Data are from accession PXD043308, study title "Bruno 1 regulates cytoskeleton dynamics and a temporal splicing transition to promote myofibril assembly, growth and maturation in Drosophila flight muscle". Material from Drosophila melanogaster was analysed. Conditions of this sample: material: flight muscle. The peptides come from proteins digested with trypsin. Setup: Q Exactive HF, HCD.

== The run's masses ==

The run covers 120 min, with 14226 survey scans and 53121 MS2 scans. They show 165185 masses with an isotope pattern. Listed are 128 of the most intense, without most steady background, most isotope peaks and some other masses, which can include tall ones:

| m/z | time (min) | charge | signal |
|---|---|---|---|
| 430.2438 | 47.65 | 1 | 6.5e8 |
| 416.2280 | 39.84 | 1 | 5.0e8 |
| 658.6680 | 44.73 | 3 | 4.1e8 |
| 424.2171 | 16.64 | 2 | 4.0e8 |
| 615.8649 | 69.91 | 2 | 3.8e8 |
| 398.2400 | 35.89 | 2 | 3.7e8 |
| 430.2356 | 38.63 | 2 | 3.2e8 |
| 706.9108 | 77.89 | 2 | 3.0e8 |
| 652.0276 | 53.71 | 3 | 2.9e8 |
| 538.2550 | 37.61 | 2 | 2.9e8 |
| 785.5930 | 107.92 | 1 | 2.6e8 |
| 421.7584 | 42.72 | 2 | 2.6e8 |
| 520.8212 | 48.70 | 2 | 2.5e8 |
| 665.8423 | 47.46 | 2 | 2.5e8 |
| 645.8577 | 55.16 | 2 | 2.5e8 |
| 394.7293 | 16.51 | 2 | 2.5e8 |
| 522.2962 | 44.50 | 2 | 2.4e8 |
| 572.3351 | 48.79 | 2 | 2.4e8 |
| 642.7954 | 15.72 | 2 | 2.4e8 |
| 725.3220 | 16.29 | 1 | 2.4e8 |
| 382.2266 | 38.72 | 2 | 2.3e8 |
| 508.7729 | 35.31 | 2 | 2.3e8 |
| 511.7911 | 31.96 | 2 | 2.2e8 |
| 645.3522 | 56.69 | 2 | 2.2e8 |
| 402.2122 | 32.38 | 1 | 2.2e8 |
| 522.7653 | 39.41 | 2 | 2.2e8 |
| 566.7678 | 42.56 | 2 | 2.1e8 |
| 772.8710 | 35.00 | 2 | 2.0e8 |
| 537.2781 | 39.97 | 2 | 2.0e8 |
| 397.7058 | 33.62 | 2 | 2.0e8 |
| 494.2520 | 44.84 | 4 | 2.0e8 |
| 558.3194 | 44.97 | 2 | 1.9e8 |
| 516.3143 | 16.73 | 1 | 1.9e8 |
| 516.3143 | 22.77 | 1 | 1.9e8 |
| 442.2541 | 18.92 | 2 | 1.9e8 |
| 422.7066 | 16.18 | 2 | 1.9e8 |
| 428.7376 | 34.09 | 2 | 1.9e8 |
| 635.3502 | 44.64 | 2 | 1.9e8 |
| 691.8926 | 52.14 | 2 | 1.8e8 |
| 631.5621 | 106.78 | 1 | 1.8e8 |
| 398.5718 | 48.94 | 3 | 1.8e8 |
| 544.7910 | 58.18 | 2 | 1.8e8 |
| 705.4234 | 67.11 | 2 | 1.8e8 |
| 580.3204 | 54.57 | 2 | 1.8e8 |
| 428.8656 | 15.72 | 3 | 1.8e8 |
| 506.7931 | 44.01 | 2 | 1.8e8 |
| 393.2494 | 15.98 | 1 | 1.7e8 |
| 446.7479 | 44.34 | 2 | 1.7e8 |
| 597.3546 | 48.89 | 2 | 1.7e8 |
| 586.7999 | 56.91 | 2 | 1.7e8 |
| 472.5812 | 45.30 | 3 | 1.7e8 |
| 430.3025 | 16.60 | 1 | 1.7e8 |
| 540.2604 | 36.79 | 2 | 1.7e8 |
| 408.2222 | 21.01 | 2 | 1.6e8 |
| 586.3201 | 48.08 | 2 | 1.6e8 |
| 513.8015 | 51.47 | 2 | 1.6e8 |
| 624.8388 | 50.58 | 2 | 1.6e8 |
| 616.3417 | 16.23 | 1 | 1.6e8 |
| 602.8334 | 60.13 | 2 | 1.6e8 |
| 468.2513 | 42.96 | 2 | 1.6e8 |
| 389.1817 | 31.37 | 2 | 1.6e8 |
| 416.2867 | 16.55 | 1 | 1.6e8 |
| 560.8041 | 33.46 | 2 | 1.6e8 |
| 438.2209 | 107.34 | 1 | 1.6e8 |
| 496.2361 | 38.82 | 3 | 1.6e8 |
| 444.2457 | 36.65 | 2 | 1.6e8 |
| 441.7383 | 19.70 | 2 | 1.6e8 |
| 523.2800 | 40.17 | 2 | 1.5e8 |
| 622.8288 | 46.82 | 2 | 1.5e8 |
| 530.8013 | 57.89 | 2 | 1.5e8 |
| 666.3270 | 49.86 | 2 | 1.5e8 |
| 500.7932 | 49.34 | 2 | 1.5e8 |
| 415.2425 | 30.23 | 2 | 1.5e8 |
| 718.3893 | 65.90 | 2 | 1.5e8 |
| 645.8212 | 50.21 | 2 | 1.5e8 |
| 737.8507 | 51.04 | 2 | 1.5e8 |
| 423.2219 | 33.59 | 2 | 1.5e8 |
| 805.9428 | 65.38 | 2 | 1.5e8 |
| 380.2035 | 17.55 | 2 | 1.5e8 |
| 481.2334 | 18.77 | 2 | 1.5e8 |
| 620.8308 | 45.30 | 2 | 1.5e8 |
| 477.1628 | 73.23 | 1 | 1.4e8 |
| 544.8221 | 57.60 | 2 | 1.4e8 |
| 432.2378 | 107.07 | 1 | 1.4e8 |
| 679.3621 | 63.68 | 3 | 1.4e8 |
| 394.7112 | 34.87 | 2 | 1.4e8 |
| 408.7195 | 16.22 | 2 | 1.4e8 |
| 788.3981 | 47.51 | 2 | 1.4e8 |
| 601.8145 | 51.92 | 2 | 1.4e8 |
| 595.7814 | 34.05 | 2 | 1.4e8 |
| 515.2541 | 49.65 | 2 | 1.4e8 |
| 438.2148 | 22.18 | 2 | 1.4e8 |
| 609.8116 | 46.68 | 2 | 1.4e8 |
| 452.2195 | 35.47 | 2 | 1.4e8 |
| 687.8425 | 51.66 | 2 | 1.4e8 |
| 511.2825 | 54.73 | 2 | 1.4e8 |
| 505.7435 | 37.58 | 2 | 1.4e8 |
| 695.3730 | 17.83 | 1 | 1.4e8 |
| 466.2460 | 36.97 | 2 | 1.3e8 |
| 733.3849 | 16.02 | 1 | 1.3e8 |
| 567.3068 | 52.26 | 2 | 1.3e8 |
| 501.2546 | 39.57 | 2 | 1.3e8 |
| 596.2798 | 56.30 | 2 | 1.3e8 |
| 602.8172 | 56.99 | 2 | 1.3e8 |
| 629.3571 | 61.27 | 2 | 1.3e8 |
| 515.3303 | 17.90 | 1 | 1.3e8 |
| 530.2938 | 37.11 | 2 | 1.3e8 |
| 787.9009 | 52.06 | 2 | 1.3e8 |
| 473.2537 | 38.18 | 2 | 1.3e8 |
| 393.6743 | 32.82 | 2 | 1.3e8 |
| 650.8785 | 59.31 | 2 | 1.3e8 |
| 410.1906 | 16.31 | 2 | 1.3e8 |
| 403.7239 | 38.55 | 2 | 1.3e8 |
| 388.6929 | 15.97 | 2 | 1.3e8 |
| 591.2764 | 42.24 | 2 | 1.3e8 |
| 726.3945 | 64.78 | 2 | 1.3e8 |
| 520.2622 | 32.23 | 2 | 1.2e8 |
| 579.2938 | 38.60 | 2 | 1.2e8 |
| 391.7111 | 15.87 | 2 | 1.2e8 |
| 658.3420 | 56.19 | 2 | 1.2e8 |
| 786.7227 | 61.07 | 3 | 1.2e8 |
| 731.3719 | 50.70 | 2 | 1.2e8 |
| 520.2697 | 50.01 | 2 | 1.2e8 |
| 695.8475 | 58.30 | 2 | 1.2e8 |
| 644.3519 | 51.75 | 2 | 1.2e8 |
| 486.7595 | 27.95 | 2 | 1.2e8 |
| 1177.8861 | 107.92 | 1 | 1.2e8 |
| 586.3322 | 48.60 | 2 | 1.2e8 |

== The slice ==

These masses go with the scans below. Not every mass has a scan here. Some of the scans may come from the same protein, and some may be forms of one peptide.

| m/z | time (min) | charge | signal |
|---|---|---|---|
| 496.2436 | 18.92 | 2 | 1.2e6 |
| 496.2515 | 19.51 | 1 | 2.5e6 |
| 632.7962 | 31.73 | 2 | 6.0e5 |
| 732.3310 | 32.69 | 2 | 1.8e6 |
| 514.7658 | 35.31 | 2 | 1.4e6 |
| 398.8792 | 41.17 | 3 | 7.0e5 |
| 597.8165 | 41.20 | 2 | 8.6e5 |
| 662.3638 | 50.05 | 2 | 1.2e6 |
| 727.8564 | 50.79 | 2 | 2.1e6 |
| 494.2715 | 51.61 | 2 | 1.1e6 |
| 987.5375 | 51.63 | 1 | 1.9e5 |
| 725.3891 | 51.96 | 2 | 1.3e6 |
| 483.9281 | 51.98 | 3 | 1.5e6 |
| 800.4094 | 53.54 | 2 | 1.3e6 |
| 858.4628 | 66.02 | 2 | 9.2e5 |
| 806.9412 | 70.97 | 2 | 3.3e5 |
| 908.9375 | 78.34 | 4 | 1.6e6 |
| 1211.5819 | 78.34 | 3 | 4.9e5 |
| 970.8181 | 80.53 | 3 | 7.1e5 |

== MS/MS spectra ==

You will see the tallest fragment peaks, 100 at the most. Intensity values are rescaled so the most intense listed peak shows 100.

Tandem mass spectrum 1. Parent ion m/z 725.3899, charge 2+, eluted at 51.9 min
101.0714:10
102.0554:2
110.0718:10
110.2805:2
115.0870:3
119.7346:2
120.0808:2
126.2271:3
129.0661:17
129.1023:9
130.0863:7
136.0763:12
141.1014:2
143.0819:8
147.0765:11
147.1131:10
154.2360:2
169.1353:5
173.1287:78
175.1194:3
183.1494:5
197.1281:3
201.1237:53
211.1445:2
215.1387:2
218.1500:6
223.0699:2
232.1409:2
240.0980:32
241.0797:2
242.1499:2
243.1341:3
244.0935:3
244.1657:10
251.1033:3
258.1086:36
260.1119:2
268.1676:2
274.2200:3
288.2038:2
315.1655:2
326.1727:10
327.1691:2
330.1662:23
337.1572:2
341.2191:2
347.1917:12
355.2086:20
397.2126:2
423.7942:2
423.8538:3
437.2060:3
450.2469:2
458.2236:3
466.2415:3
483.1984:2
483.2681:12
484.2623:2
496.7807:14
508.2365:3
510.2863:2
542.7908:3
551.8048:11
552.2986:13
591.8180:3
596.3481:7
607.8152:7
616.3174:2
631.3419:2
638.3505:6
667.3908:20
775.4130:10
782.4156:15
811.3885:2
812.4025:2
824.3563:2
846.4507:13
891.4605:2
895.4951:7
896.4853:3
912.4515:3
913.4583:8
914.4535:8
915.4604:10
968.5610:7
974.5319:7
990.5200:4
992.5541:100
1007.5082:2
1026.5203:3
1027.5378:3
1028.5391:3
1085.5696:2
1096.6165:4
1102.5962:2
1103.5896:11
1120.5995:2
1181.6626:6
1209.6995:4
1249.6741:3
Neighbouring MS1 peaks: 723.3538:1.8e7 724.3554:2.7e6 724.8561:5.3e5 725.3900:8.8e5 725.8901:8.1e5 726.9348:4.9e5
Labelled peaks:
992.5541,y9
173.1287,a2
201.1237,b2
258.1086,internal EQ
240.0980,internal EQ-H2O
330.1662,b3
667.3908,y6
355.2086,y3
782.4156,y7
496.7807,y9(2+)
552.2986,y10-NH3(2+)
483.2681,y4
551.8048,y10-H2O(2+)
1103.5896,y10-NH3
326.1727,internal PLD
101.0714,Imm-Q
110.0718,Imm-H
147.1131,y1
129.1023,y1-H2O
607.8152,b11-H2O(2+)
596.3481,y5
130.0863,y1-NH3
895.4951,y8
218.1500,y2
638.3505,internal PLDALQ
183.1494,internal PL-CO
458.2236,b4
466.2415,y4-NH3
243.1341,internal LE
102.0554,Imm-E
450.2469,internal ALQH
215.1387,internal LE-CO
211.1445,internal PL
1102.5962,y10-H2O
242.1499,internal LQ
Proposed peptide: SLEQPLDALQHAK [confident]
Protein: Muscle-specific protein 300 kDa (Msp300, M9MRD1)

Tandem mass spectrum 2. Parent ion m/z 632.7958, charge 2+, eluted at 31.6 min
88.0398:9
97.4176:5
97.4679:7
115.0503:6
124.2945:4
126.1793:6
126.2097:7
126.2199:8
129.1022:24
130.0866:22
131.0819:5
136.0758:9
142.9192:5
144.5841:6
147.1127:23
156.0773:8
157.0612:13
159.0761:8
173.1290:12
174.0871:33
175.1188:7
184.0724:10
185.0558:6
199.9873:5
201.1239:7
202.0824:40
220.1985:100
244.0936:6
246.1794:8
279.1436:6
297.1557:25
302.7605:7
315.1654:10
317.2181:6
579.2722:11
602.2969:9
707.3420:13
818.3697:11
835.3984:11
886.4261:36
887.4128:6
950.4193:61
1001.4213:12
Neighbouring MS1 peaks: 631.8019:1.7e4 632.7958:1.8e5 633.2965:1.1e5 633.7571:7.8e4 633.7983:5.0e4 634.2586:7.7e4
Labelled peaks:
950.4193,y8
202.0824,b2
886.4261,y8-CH4SO
174.0871,a2
297.1557,b3-H2O
129.1022,y1-H2O
147.1127,y1
130.0866,y1-NH3
707.3420,y6
173.1290,internal SI-CO
818.3697,y7-NH3
579.2722,y5
835.3984,y7
315.1654,b3
184.0724,b2-H2O
88.0398,Imm-D
246.1794,y2
201.1239,internal SI
317.2181,y3
185.0558,b2-NH3
244.0936,internal DQ
Proposed peptide: NSIDQQM[Oxidation]DAVK [confident]
Protein: Muscle-specific protein 300 kDa (Msp300, M9MRD1)

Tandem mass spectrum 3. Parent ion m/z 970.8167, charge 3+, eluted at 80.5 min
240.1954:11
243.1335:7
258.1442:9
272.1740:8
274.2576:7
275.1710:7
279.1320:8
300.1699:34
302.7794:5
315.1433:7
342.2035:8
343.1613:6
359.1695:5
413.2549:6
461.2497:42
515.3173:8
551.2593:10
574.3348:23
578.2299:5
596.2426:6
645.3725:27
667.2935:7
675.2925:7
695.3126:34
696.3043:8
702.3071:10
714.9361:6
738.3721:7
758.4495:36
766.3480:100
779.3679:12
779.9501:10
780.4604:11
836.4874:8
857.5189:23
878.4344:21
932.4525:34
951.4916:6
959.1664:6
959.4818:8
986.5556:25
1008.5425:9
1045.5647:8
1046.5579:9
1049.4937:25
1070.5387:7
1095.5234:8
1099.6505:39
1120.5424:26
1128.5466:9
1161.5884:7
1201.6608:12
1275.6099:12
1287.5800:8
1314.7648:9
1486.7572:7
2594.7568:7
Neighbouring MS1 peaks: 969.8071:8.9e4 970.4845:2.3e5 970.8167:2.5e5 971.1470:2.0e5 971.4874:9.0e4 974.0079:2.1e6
Labelled peaks:
766.3480,b7
461.2497,y3
1099.6505,y9
758.4495,y6
300.1699,internal LW
695.3126,b6
645.3725,y5
1120.5424,b11
1049.4937,b10
986.5556,y8
574.3348,y4
857.5189,y7
258.1442,y2-NH3
696.3043,b14-H2O(2+)
342.2035,internal LEV
272.1740,internal LW-CO
275.1710,y2
243.1335,internal LE
315.1433,internal WQ
596.2426,b5
578.2299,b5-H2O
Proposed peptide: HQNSEVAPSVASSDDDGILEVLALWQK via the M+2 peak [confident]
Protein: Muscle-specific protein 300 kDa (Msp300, M9MRD1)

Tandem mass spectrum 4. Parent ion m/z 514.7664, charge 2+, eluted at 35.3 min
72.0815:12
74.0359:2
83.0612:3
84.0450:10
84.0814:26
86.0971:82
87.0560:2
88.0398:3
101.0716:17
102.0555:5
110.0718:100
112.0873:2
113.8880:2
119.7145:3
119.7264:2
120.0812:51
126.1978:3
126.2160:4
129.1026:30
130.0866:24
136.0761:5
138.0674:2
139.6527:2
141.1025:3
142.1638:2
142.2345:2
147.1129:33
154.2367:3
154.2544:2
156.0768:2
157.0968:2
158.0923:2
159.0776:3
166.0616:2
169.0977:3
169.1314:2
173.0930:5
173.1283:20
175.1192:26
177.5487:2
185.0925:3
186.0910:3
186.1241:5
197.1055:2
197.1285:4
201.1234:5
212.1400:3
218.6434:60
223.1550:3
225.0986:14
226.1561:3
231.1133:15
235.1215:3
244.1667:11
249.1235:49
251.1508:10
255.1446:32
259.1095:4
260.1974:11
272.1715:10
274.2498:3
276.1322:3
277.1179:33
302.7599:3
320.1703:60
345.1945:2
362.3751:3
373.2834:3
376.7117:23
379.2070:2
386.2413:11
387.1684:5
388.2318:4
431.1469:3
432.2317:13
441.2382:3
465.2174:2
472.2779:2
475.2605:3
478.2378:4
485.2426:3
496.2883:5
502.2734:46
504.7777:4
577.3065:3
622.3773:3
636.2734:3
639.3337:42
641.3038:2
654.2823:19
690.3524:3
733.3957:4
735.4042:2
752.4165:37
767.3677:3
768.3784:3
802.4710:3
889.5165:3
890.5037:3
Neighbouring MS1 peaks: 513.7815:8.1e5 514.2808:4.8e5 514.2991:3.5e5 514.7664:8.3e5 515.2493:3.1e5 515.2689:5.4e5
Labelled peaks:
110.0718,Imm-H
86.0971,Imm-L/I
320.1703,y5(2+)
120.0812,Imm-F
249.1235,a2
502.2734,y4
639.3337,y5
752.4165,y6
277.1179,b2
175.1192,y1
376.7117,y6(2+)
432.2317,y7-H2O(2+)
72.0815,Imm-V
84.0450,Imm-E-H2O
251.1508,internal LH
102.0555,Imm-E
388.2318,y3
259.1095,b2-H2O
223.1550,internal LH-CO
441.2382,y7(2+)
485.2426,y4-NH3
641.3038,b5
158.0923,y1-NH3
465.2174,internal HNNV
87.0560,Imm-N
112.0873,Imm-R-NH3
Proposed peptide: FELHNNVR [confident]
Protein: Muscle-specific protein 300 kDa (Msp300, M9MRD1)
Likely co-fragmented peptide: HSSQVDLLK (2+, m/z 513.78): y1 147.1129, b2 225.0986, y2 260.1974, y3 373.2834, b6 654.2823, b7 767.3677, y7 802.4710

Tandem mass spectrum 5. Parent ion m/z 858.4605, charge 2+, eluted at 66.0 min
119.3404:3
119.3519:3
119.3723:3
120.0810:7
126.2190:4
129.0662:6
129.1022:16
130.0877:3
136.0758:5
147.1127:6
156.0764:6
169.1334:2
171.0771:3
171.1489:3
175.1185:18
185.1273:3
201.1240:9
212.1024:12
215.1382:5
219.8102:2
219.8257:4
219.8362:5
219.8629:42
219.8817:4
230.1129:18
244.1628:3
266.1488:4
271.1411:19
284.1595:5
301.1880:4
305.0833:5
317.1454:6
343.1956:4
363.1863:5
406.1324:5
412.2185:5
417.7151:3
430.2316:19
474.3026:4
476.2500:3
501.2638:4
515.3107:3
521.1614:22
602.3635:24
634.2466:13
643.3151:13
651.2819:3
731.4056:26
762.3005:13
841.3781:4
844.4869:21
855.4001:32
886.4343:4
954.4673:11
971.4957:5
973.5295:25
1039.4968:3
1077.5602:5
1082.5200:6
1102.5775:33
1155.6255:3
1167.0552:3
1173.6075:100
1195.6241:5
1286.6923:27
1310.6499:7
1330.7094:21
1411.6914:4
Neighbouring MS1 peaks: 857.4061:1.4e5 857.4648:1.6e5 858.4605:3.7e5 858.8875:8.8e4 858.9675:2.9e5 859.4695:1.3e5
Labelled peaks:
1173.6075,y11
1102.5775,y10
855.4001,b8-NH3
1286.6923,y12
731.4056,y7
973.5295,y9
602.3635,y6
844.4869,y8
430.2316,b4
175.1185,y1
230.1129,internal TQ
212.1024,internal TQ-H2O
201.1240,b2
317.1454,internal STQ
129.0662,internal GA
284.1595,b3-H2O
412.2185,b4-H2O
474.3026,y4
343.1956,internal TQI
1411.6914,b14-NH3
185.1273,internal IA
Proposed peptide: ISTQIAEELEGASVLR [confident]
Protein: Muscle-specific protein 300 kDa (Msp300, M9MRD1)

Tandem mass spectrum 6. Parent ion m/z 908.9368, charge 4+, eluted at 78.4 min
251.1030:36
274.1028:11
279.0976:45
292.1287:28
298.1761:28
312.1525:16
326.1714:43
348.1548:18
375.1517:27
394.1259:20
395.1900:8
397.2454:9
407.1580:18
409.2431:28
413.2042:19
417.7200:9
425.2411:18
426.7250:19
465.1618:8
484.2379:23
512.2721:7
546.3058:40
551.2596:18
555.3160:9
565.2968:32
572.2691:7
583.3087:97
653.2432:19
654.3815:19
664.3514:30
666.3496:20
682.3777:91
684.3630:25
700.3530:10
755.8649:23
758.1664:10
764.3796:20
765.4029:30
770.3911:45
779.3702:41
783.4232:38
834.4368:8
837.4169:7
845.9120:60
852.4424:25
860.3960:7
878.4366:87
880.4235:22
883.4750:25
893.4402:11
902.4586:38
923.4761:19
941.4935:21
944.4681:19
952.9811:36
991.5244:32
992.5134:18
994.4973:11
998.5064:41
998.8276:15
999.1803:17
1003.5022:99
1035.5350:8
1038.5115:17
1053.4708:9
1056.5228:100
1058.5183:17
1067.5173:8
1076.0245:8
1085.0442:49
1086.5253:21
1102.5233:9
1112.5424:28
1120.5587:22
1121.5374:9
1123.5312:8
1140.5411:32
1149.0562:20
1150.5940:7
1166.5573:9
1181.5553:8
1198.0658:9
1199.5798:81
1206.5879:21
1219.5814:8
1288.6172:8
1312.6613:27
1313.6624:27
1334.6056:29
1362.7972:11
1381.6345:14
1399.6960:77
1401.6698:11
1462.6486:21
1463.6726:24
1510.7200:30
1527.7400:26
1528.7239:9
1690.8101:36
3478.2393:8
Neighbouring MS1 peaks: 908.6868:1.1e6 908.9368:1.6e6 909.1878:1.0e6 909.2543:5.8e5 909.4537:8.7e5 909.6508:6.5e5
Labelled peaks:
1056.5228,b11
1003.5022,y17(2+)
583.3087,b6
682.3777,b7
1199.5798,y10
1399.6960,y12
845.9120,y14(2+)
1085.0442,y18(2+)
770.3911,y6
279.0976,internal DY
326.1714,internal PDL
998.5064,y8
546.3058,y4
902.4586,y15(2+)
783.4232,b8
952.9811,y16(2+)
1690.8101,y14
251.1030,internal DY-CO
1140.5411,y19-NH3(2+)
565.2968,b6-H2O
1510.7200,y13-NH3
765.4029,b8-H2O
1334.6056,b13
1112.5424,y9
292.1287,internal QY
409.2431,y3
375.1517,internal TSAD
1313.6624,y11 M+1
1312.6613,y11
1527.7400,y13
883.4750,y7
852.4424,b9-H2O
484.2379,internal PDLSA
755.8649,y13-NH3(2+)
941.4935,b10
1462.6486,b14
1206.5879,y20(2+)
1149.0562,y19(2+)
394.1259,internal DYD
764.3796,y13(2+)
944.4681,y16-NH3(2+)
654.3815,a7
923.4761,b10-H2O
413.2042,internal PDLS
425.2411,b4
407.1580,internal YDQ
1038.5115,b11-H2O
312.1525,b3
274.1028,internal SAD
893.4402,y15-H2O(2+)
994.4973,y17-H2O(2+)
700.3530,y12(2+)
555.3160,a6
1198.0658,y20-NH3(2+)
397.2454,a4
1181.5553,y10-H2O
1076.0245,y18-H2O(2+)
1219.5814,b12
465.1618,internal ADYD
512.2721,b5
Proposed peptide: VPDLSAVTSADYDQYTTLYQSLSNDISHHYVK via the M+2 peak [fairly confident]
Protein: Muscle-specific protein 300 kDa (Msp300, M9MRD1)

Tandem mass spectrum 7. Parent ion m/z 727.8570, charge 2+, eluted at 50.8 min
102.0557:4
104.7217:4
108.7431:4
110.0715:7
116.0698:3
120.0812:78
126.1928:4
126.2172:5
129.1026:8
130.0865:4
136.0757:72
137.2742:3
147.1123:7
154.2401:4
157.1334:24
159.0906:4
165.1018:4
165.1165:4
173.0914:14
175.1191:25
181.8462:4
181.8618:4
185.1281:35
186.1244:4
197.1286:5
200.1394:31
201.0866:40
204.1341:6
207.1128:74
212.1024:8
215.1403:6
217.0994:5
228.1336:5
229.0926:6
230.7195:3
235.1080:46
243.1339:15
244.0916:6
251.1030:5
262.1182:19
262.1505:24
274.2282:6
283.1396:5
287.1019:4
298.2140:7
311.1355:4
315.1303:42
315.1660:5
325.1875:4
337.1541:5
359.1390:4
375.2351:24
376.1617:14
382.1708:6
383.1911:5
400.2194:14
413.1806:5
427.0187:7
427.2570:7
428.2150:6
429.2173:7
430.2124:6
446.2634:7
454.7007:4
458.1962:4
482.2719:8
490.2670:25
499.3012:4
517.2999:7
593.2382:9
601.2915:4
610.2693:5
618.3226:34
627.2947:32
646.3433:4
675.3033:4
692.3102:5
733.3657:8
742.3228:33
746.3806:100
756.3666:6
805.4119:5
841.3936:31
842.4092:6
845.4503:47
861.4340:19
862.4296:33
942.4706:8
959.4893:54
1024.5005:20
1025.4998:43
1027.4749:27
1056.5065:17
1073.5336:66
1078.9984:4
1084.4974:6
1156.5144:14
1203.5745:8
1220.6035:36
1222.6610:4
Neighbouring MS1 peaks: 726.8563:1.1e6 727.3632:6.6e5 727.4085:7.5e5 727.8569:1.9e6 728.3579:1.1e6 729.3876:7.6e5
Labelled peaks:
746.3806,y6
120.0812,Imm-F
207.1128,a2
136.0757,Imm-Y
1073.5336,y9
959.4893,y8
845.4503,y7
235.1080,b2
1220.6035,y10
618.3226,y5
200.1394,internal VQ-CO
490.2670,y4
175.1191,y1
262.1505,y2
375.2351,y3
262.1182,internal FN
1056.5065,y9-NH3
376.1617,internal FNN
593.2382,b5-NH3
1203.5745,y10-NH3
942.4706,y8-NH3
229.0926,internal NN
382.1708,b3
244.0916,internal QD
692.3102,b6-NH3
228.1336,internal VQ
610.2693,b5
217.0994,b2-H2O
601.2915,y5-NH3
Proposed peptide: AYFNNVQQDISR [confident]
Protein: Muscle-specific protein 300 kDa (Msp300, M9MRD1)

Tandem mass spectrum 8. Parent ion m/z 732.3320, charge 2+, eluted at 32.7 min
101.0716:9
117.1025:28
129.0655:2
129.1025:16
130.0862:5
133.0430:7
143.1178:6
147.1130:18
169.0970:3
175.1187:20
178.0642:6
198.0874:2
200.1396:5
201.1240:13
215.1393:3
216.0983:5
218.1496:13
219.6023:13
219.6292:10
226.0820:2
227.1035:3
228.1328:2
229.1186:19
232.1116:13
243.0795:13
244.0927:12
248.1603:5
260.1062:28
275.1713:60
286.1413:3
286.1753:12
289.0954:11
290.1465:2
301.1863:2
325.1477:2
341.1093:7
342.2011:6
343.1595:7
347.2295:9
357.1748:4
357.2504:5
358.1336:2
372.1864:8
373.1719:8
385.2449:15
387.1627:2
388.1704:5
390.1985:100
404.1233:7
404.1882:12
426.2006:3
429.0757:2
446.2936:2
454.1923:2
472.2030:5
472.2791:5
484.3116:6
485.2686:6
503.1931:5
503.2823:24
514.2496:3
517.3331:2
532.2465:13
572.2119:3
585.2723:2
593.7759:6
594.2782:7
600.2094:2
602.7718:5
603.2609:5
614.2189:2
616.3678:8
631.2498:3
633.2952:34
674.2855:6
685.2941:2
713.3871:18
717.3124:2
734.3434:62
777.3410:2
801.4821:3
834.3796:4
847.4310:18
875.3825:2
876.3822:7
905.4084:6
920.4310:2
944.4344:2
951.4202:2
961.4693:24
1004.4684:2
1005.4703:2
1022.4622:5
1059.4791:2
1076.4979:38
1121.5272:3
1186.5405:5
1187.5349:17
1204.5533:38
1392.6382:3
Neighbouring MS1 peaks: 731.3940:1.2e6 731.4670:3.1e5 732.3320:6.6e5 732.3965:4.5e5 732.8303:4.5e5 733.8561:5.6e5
Labelled peaks:
734.3434,y6
1204.5533,y10
1076.4979,y9
633.2952,y5
260.1062,b2
961.4693,y8
175.1187,y1
847.4310,y7
1187.5349,y10-NH3
532.2465,y4
232.1116,a2
404.1882,y3
101.0716,Imm-Q
133.0430,Imm-C(cam)
343.1595,internal DNL
404.1233,internal C[Carbamidomethyl]QD
594.2782,y10-H2O(2+) M+1
593.7759,y10-H2O(2+)
674.2855,y11-NH3(2+)
503.1931,b4
1186.5405,y10-H2O
944.4344,y8-NH3
600.2094,b5-NH3
1059.4791,y9-NH3
290.1465,y2
387.1627,y3-NH3
717.3124,y6-NH3
358.1336,internal QDN
Proposed peptide: VC[Carbamidomethyl]QDNLTTQNDR [confident]
Protein: Muscle-specific protein 300 kDa (Msp300, M9MRD1)

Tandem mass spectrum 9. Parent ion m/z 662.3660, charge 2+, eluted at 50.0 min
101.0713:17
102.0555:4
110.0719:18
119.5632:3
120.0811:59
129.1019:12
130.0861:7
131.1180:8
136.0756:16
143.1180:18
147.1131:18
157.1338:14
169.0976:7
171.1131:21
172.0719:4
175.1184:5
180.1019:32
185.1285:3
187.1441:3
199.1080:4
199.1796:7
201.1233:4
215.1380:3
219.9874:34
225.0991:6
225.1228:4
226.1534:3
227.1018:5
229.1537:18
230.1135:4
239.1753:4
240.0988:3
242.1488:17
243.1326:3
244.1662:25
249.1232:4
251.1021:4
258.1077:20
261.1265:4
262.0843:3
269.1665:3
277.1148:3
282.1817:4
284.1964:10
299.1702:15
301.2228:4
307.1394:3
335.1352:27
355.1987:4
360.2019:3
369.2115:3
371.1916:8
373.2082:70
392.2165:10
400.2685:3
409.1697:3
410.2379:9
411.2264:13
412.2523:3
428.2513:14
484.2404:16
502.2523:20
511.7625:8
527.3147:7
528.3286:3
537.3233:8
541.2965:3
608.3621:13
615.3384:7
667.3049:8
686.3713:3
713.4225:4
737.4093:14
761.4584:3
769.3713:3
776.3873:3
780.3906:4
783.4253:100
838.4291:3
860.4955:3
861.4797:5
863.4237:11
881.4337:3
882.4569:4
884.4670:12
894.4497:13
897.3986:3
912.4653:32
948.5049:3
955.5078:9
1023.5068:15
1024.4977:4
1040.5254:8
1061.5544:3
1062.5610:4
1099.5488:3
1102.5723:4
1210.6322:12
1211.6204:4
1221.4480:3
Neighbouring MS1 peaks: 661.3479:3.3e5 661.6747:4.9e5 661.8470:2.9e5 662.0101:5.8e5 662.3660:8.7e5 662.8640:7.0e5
Labelled peaks:
783.4253,y7
373.2082,y3
912.4653,y8
171.1131,b2
502.2523,y4
143.1180,a2
147.1131,y1
101.0713,Imm-Q
484.2404,y4-H2O
1023.5068,y9-NH3
299.1702,internal GLQ
411.2264,internal EPAI
894.4497,y8-H2O
1210.6322,y11
129.1019,y1-H2O
392.2165,y7(2+)
284.1964,b3
371.1916,internal LQE
511.7625,y9-H2O(2+)
1040.5254,y9
130.0861,y1-NH3
615.3384,y5
282.1817,internal PAI
102.0555,Imm-E
355.1987,y3-H2O
412.2523,b4
541.2965,b5
686.3713,y6
Proposed peptide: IGLQEPAIEPEK [fairly confident]
Protein: Muscle-specific protein 300 kDa (Msp300, M9MRD1)

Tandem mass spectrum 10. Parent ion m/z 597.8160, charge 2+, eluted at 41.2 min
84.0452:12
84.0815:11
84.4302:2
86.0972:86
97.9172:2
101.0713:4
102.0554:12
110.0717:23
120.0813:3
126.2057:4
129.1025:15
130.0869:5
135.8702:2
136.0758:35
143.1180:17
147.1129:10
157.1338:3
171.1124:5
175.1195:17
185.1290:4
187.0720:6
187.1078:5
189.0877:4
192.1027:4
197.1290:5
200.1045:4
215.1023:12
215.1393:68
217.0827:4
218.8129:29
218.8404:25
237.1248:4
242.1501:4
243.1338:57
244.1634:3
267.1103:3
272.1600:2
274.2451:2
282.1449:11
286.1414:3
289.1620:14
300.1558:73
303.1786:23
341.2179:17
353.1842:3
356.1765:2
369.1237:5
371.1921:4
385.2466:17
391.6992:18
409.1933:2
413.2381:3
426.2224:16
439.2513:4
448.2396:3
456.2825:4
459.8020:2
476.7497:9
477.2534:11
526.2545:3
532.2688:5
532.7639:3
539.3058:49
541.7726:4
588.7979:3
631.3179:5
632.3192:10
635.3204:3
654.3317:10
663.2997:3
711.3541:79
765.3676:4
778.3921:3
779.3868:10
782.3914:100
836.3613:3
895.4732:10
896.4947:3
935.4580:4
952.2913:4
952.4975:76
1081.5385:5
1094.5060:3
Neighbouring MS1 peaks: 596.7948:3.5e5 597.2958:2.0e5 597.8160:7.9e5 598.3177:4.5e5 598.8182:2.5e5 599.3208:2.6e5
Labelled peaks:
782.3914,y7
86.0972,Imm-L/I
711.3541,y6
952.4975,y9
300.1558,b3
215.1393,a2
243.1338,b2
539.3058,y4
110.0717,Imm-H
391.6992,y7(2+)
385.2466,a4
143.1180,internal GL-CO
175.1195,y1
426.2224,y3
289.1620,y2
84.0452,Imm-E-H2O
102.0554,Imm-E
477.2534,y9(2+) M+1
282.1449,b3-H2O
654.3317,y5
895.4732,y8
476.7497,y9(2+)
187.0720,internal EG
532.2688,y10-H2O(2+)
171.1124,internal GL
1081.5385,y10
371.1921,internal EGLA
765.3676,y7-NH3
242.1501,internal GLA
185.1290,internal LA
157.1338,internal LA-CO
286.1414,internal GDL
532.7639,y10-NH3(2+)
448.2396,y8(2+)
413.2381,b4
272.1600,a3
409.1933,y3-NH3
356.1765,y6(2+)
Proposed peptide: LEGLAGDLHNR [confident]
Protein: Muscle-specific protein 300 kDa (Msp300, M9MRD1)

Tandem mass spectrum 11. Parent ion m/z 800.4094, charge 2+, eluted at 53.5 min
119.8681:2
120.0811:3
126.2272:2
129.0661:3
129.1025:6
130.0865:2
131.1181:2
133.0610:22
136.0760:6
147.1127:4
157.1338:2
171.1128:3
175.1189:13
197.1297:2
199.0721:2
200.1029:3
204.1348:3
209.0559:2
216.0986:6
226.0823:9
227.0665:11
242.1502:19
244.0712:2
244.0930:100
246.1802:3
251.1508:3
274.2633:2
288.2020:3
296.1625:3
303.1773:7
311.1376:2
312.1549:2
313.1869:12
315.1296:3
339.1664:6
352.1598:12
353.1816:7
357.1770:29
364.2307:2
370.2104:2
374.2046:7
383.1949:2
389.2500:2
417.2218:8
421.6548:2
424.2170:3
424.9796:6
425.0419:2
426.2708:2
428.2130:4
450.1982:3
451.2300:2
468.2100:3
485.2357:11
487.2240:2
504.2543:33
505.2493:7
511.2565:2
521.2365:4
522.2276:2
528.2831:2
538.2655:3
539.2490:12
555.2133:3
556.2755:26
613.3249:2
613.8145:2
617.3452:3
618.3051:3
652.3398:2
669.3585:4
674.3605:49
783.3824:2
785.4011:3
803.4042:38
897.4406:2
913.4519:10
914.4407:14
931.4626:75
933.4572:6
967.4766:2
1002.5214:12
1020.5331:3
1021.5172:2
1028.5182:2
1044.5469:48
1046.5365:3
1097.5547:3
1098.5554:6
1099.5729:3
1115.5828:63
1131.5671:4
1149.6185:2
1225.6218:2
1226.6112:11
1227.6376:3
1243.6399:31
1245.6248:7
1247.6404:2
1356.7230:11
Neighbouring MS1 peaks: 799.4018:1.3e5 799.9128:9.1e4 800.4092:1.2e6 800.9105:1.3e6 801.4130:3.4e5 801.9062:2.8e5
Labelled peaks:
244.0930,b2
931.4626,y8
1115.5828,y10
674.3605,y6
1044.5469,y9
803.4042,y7
504.2543,y4
1243.6399,y11
357.1770,b3
556.2755,b5
914.4407,y8-NH3
175.1189,y1
313.1869,internal LQA
539.2490,b5-NH3
1226.6112,y11-NH3
485.2357,b4
227.0665,b2-NH3
1356.7230,y12
913.4519,y8-H2O
226.0823,b2-H2O
417.2218,y3
303.1773,y2
1098.5554,y10-NH3
339.1664,b3-H2O
216.0986,a2
669.3585,b6
428.2130,internal IQEG
315.1296,internal QEG
538.2655,b5-H2O
617.3452,y5
468.2100,b4-NH3
200.1029,internal QA
785.4011,y7-H2O
1225.6218,y11-H2O
426.2708,internal LQAI
370.2104,internal QLQ
652.3398,b6-NH3
613.8145,y11-NH3(2+)
487.2240,y4-NH3
528.2831,a5
613.3249,y11-H2O(2+)
Proposed peptide: DQLQAIQEGISNQR [confident]
Protein: Muscle-specific protein 300 kDa (Msp300, M9MRD1)
Likely co-fragmented peptide: LGADNEAQEAVDTLR (2+, m/z 801.39): b2 171.1128, b3 242.1502, y2 288.2020, y3 389.2500, y9 1002.5214, y10 1131.5671

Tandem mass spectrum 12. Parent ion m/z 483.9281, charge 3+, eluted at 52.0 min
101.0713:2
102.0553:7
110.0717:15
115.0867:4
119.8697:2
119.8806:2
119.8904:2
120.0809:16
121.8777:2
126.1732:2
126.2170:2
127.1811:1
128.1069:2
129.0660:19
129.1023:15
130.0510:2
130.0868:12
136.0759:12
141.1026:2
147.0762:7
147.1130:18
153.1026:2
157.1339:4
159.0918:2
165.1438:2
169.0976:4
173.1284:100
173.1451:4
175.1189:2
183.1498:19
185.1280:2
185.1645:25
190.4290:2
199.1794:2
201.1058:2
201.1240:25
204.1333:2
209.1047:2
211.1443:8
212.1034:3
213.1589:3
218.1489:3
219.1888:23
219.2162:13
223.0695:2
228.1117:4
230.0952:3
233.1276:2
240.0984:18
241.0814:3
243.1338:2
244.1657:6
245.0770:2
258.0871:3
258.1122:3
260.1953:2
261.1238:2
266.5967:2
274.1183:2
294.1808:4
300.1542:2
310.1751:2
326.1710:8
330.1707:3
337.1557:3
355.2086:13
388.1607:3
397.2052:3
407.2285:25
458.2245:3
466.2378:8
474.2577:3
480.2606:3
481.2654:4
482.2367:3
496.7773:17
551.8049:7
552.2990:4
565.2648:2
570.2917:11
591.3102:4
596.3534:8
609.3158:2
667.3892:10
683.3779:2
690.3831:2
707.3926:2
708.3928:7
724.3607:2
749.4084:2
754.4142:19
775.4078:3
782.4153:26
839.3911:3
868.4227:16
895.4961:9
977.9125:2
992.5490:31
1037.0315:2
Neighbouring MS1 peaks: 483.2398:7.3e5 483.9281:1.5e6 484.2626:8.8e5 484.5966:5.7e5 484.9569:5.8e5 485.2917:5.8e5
The same neutral mass as scan 1, in a different charge state and at about the same time. Shared peaks include scan 1's y2, y3, y5, y6, y7, y8, y9 and y9(2+).
Labelled peaks:
173.1284,a2
992.5490,y9
782.4153,y7
201.1240,b2
183.1498,internal PL-CO
147.1130,y1
496.7773,y9(2+)
129.1023,y1-H2O
110.0717,Imm-H
355.2086,y3
130.0868,y1-NH3
667.3892,y6
895.4961,y8
326.1710,internal PLD
211.1443,internal PL
466.2378,y4-NH3
596.3534,y5
102.0553,Imm-E
551.8049,y10-H2O(2+)
552.2990,y10-NH3(2+)
157.1339,internal AL-CO
218.1489,y2
330.1707,b3
458.2245,b4
397.2052,internal PLDA
209.1047,internal HA
300.1542,internal LDA
101.0713,Imm-Q
185.1280,internal AL
243.1338,internal LE
Proposed peptide: SLEQPLDALQHAK [confident]
Protein: Muscle-specific protein 300 kDa (Msp300, M9MRD1)

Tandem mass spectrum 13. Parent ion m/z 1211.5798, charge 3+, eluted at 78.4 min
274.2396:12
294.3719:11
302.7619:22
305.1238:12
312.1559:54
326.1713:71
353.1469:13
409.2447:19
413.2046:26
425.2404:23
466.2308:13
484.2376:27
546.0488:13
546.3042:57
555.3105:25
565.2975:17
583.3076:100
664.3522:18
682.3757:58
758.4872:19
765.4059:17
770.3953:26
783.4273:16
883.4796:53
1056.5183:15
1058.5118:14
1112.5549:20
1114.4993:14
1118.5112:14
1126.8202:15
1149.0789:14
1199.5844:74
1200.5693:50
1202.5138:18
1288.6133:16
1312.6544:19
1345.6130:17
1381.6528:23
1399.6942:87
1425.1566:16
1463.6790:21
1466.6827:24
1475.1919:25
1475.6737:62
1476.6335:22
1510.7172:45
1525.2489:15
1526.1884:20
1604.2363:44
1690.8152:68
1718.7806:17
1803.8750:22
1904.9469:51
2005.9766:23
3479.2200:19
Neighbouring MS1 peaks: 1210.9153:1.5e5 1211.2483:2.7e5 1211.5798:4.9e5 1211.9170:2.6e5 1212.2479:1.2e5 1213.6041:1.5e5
Labelled peaks:
583.3076,b6
1399.6942,y12
1199.5844,y10
326.1713,internal PDL
1690.8152,y14
1475.6737,y25(2+)
682.3757,b7
546.3042,y4
312.1559,b3
883.4796,y7
1904.9469,y16
1510.7172,y13-NH3
1604.2363,y28(2+)
484.2376,internal PDLSA
770.3953,y6
413.2046,internal PDLS
555.3105,a6
1466.6827,y25-H2O(2+)
425.2404,b4
2005.9766,y17
1381.6528,y23(2+)
1803.8750,y15
1463.6790,b14
1112.5549,y9
1312.6544,y11
409.2447,y3
765.4059,b8-H2O
565.2975,b6-H2O
1425.1566,y24(2+)
783.4273,b8
1288.6133,y21(2+)
1056.5183,b11
Proposed peptide: VPDLSAVTSADYDQ[Deamidated]YTTLYQSLSNDISHHYVK via the M+1 peak [fairly confident]
Protein: Muscle-specific protein 300 kDa (Msp300, M9MRD1)

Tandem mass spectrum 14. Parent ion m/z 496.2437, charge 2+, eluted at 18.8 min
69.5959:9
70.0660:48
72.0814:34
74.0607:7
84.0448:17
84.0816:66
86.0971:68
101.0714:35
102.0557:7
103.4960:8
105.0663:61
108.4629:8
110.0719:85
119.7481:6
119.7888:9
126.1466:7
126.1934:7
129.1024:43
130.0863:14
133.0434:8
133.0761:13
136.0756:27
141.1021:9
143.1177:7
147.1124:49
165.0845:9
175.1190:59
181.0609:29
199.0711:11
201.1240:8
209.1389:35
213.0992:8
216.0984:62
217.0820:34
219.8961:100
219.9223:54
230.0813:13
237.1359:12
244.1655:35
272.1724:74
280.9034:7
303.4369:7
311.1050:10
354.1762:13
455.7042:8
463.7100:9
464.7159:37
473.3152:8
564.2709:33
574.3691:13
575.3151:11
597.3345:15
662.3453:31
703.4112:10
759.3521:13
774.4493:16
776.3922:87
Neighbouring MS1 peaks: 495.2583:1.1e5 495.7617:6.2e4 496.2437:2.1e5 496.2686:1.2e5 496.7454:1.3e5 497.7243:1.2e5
Labelled peaks:
776.3922,y7
86.0971,Imm-L/I
216.0984,b2
175.1190,y1
101.0714,Imm-Q
662.3453,y6
84.0448,Imm-E-H2O
575.3151,y5
199.0711,b2-NH3
102.0557,Imm-E
Proposed peptide: SQNSSEALR [leaning]
Protein: Muscle-specific protein 300 kDa (Msp300, M9MRD1), if the peptide is right

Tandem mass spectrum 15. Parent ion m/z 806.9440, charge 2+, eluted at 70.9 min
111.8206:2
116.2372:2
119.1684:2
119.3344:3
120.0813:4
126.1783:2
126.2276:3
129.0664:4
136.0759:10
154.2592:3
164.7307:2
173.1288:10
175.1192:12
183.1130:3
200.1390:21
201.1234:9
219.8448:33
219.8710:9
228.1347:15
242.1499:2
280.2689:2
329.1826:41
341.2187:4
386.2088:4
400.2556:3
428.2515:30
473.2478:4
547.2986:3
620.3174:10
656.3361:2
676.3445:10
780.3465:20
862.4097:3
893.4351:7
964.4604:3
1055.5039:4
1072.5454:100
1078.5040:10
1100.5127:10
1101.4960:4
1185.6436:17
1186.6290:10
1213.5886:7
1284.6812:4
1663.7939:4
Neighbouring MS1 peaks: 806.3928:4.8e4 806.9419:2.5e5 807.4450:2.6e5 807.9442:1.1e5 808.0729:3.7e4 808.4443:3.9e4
Labelled peaks:
1072.5454,y9
329.1826,b3
428.2515,b4
200.1390,internal QV-CO
228.1347,internal QV
175.1192,y1
173.1288,a2
676.3445,y5
201.1234,b2
341.2187,internal LQV
400.2556,a4
183.1130,b2-H2O
547.2986,y4
862.4097,y7
242.1499,internal LQ
Proposed peptide: SLQVIPLADEMLQR [confident]
Protein: Muscle-specific protein 300 kDa (Msp300, M9MRD1)

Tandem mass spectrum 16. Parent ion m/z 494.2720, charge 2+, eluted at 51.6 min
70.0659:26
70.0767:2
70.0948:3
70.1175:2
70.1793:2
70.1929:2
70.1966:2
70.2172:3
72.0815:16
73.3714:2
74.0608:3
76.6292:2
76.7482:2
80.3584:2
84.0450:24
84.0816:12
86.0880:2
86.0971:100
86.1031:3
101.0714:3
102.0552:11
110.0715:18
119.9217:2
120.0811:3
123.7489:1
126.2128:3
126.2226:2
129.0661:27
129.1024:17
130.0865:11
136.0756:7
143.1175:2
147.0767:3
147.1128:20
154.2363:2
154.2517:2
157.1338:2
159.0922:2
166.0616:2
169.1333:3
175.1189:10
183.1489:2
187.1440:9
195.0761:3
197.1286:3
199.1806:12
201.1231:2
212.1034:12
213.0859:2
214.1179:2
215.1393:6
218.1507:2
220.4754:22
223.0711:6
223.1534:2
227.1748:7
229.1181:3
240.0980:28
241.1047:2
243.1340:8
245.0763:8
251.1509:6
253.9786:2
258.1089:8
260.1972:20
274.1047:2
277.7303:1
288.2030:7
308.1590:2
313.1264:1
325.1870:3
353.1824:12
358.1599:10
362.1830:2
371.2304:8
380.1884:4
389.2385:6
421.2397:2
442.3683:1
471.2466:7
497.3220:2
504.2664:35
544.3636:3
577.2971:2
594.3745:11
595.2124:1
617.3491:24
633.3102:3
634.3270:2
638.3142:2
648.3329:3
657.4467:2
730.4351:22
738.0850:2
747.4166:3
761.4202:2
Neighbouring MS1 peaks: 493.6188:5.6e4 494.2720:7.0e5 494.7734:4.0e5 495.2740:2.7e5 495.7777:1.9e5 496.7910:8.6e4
Labelled peaks:
86.0971,Imm-L/I
504.2664,y4
240.0980,b2-H2O
84.0450,Imm-E-H2O
617.3491,y5
730.4351,y6
147.1128,y1
260.1972,y2
129.1024,y1-H2O
353.1824,b3-H2O
84.0816,Imm-K-NH3
199.1806,internal LI-CO
130.0865,y1-NH3
102.0552,a1
358.1599,internal IDE
245.0763,internal DE
258.1089,b2
243.1340,internal EL
371.2304,y3-H2O
471.2466,internal LIDE
227.1748,internal LI
215.1393,internal EL-CO
389.2385,y3
101.0714,Imm-Q
229.1181,internal ID
201.1231,internal ID-CO
421.2397,y7-NH3(2+)
Proposed peptide: EQLIDELK [confident]
Protein: Muscle-specific protein 300 kDa (Msp300, M9MRD1)

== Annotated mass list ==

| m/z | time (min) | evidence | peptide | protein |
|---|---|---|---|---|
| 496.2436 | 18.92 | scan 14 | SQNSSEALR (uncertain) | Msp300, if the peptide is right |
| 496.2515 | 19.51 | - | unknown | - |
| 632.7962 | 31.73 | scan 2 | NSIDQQM[Oxidation]DAVK | Msp300 |
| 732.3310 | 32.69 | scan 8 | VC[Carbamidomethyl]QDNLTTQNDR | Msp300 |
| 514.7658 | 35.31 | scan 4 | FELHNNVR | Msp300 |
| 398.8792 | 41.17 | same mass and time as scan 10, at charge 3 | LEGLAGDLHNR | Msp300 |
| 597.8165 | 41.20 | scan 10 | LEGLAGDLHNR | Msp300 |
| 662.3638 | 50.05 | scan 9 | IGLQEPAIEPEK | Msp300 |
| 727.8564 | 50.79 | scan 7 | AYFNNVQQDISR | Msp300 |
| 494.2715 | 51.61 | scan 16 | EQLIDELK | Msp300 |
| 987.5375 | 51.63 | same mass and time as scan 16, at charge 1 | EQLIDELK | Msp300 |
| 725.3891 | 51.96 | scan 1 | SLEQPLDALQHAK | Msp300 |
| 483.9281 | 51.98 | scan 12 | SLEQPLDALQHAK | Msp300 |
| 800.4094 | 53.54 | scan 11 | DQLQAIQEGISNQR | Msp300 |
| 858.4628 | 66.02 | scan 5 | ISTQIAEELEGASVLR | Msp300 |
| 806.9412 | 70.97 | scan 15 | SLQVIPLADEMLQR | Msp300 |
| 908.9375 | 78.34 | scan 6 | VPDLSAVTSADYDQYTTLYQSLSNDISHHYVK via the M+2 peak | Msp300 |
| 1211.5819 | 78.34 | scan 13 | VPDLSAVTSADYDQ[Deamidated]YTTLYQSLSNDISHHYVK via the M+1 peak | Msp300 |
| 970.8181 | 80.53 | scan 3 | HQNSEVAPSVASSDDDGILEVLALWQK via the M+2 peak | Msp300 |

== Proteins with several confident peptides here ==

- Scans 1, 2, 3, 4, 5, 6, 7, 8, 9, 10, 11, 12, 13, 15 and 16: 13 peptides of Muscle-specific protein 300 kDa (Msp300, M9MRD1). These scans cover residues 10366-10397, 10497-10504, 10514-10527, 10617-10628, 10639-10668, 10810-10828, 10890-10925, 10992-11003 and 11040-11066 of its 12345 residues. Scan 14 may belong here too.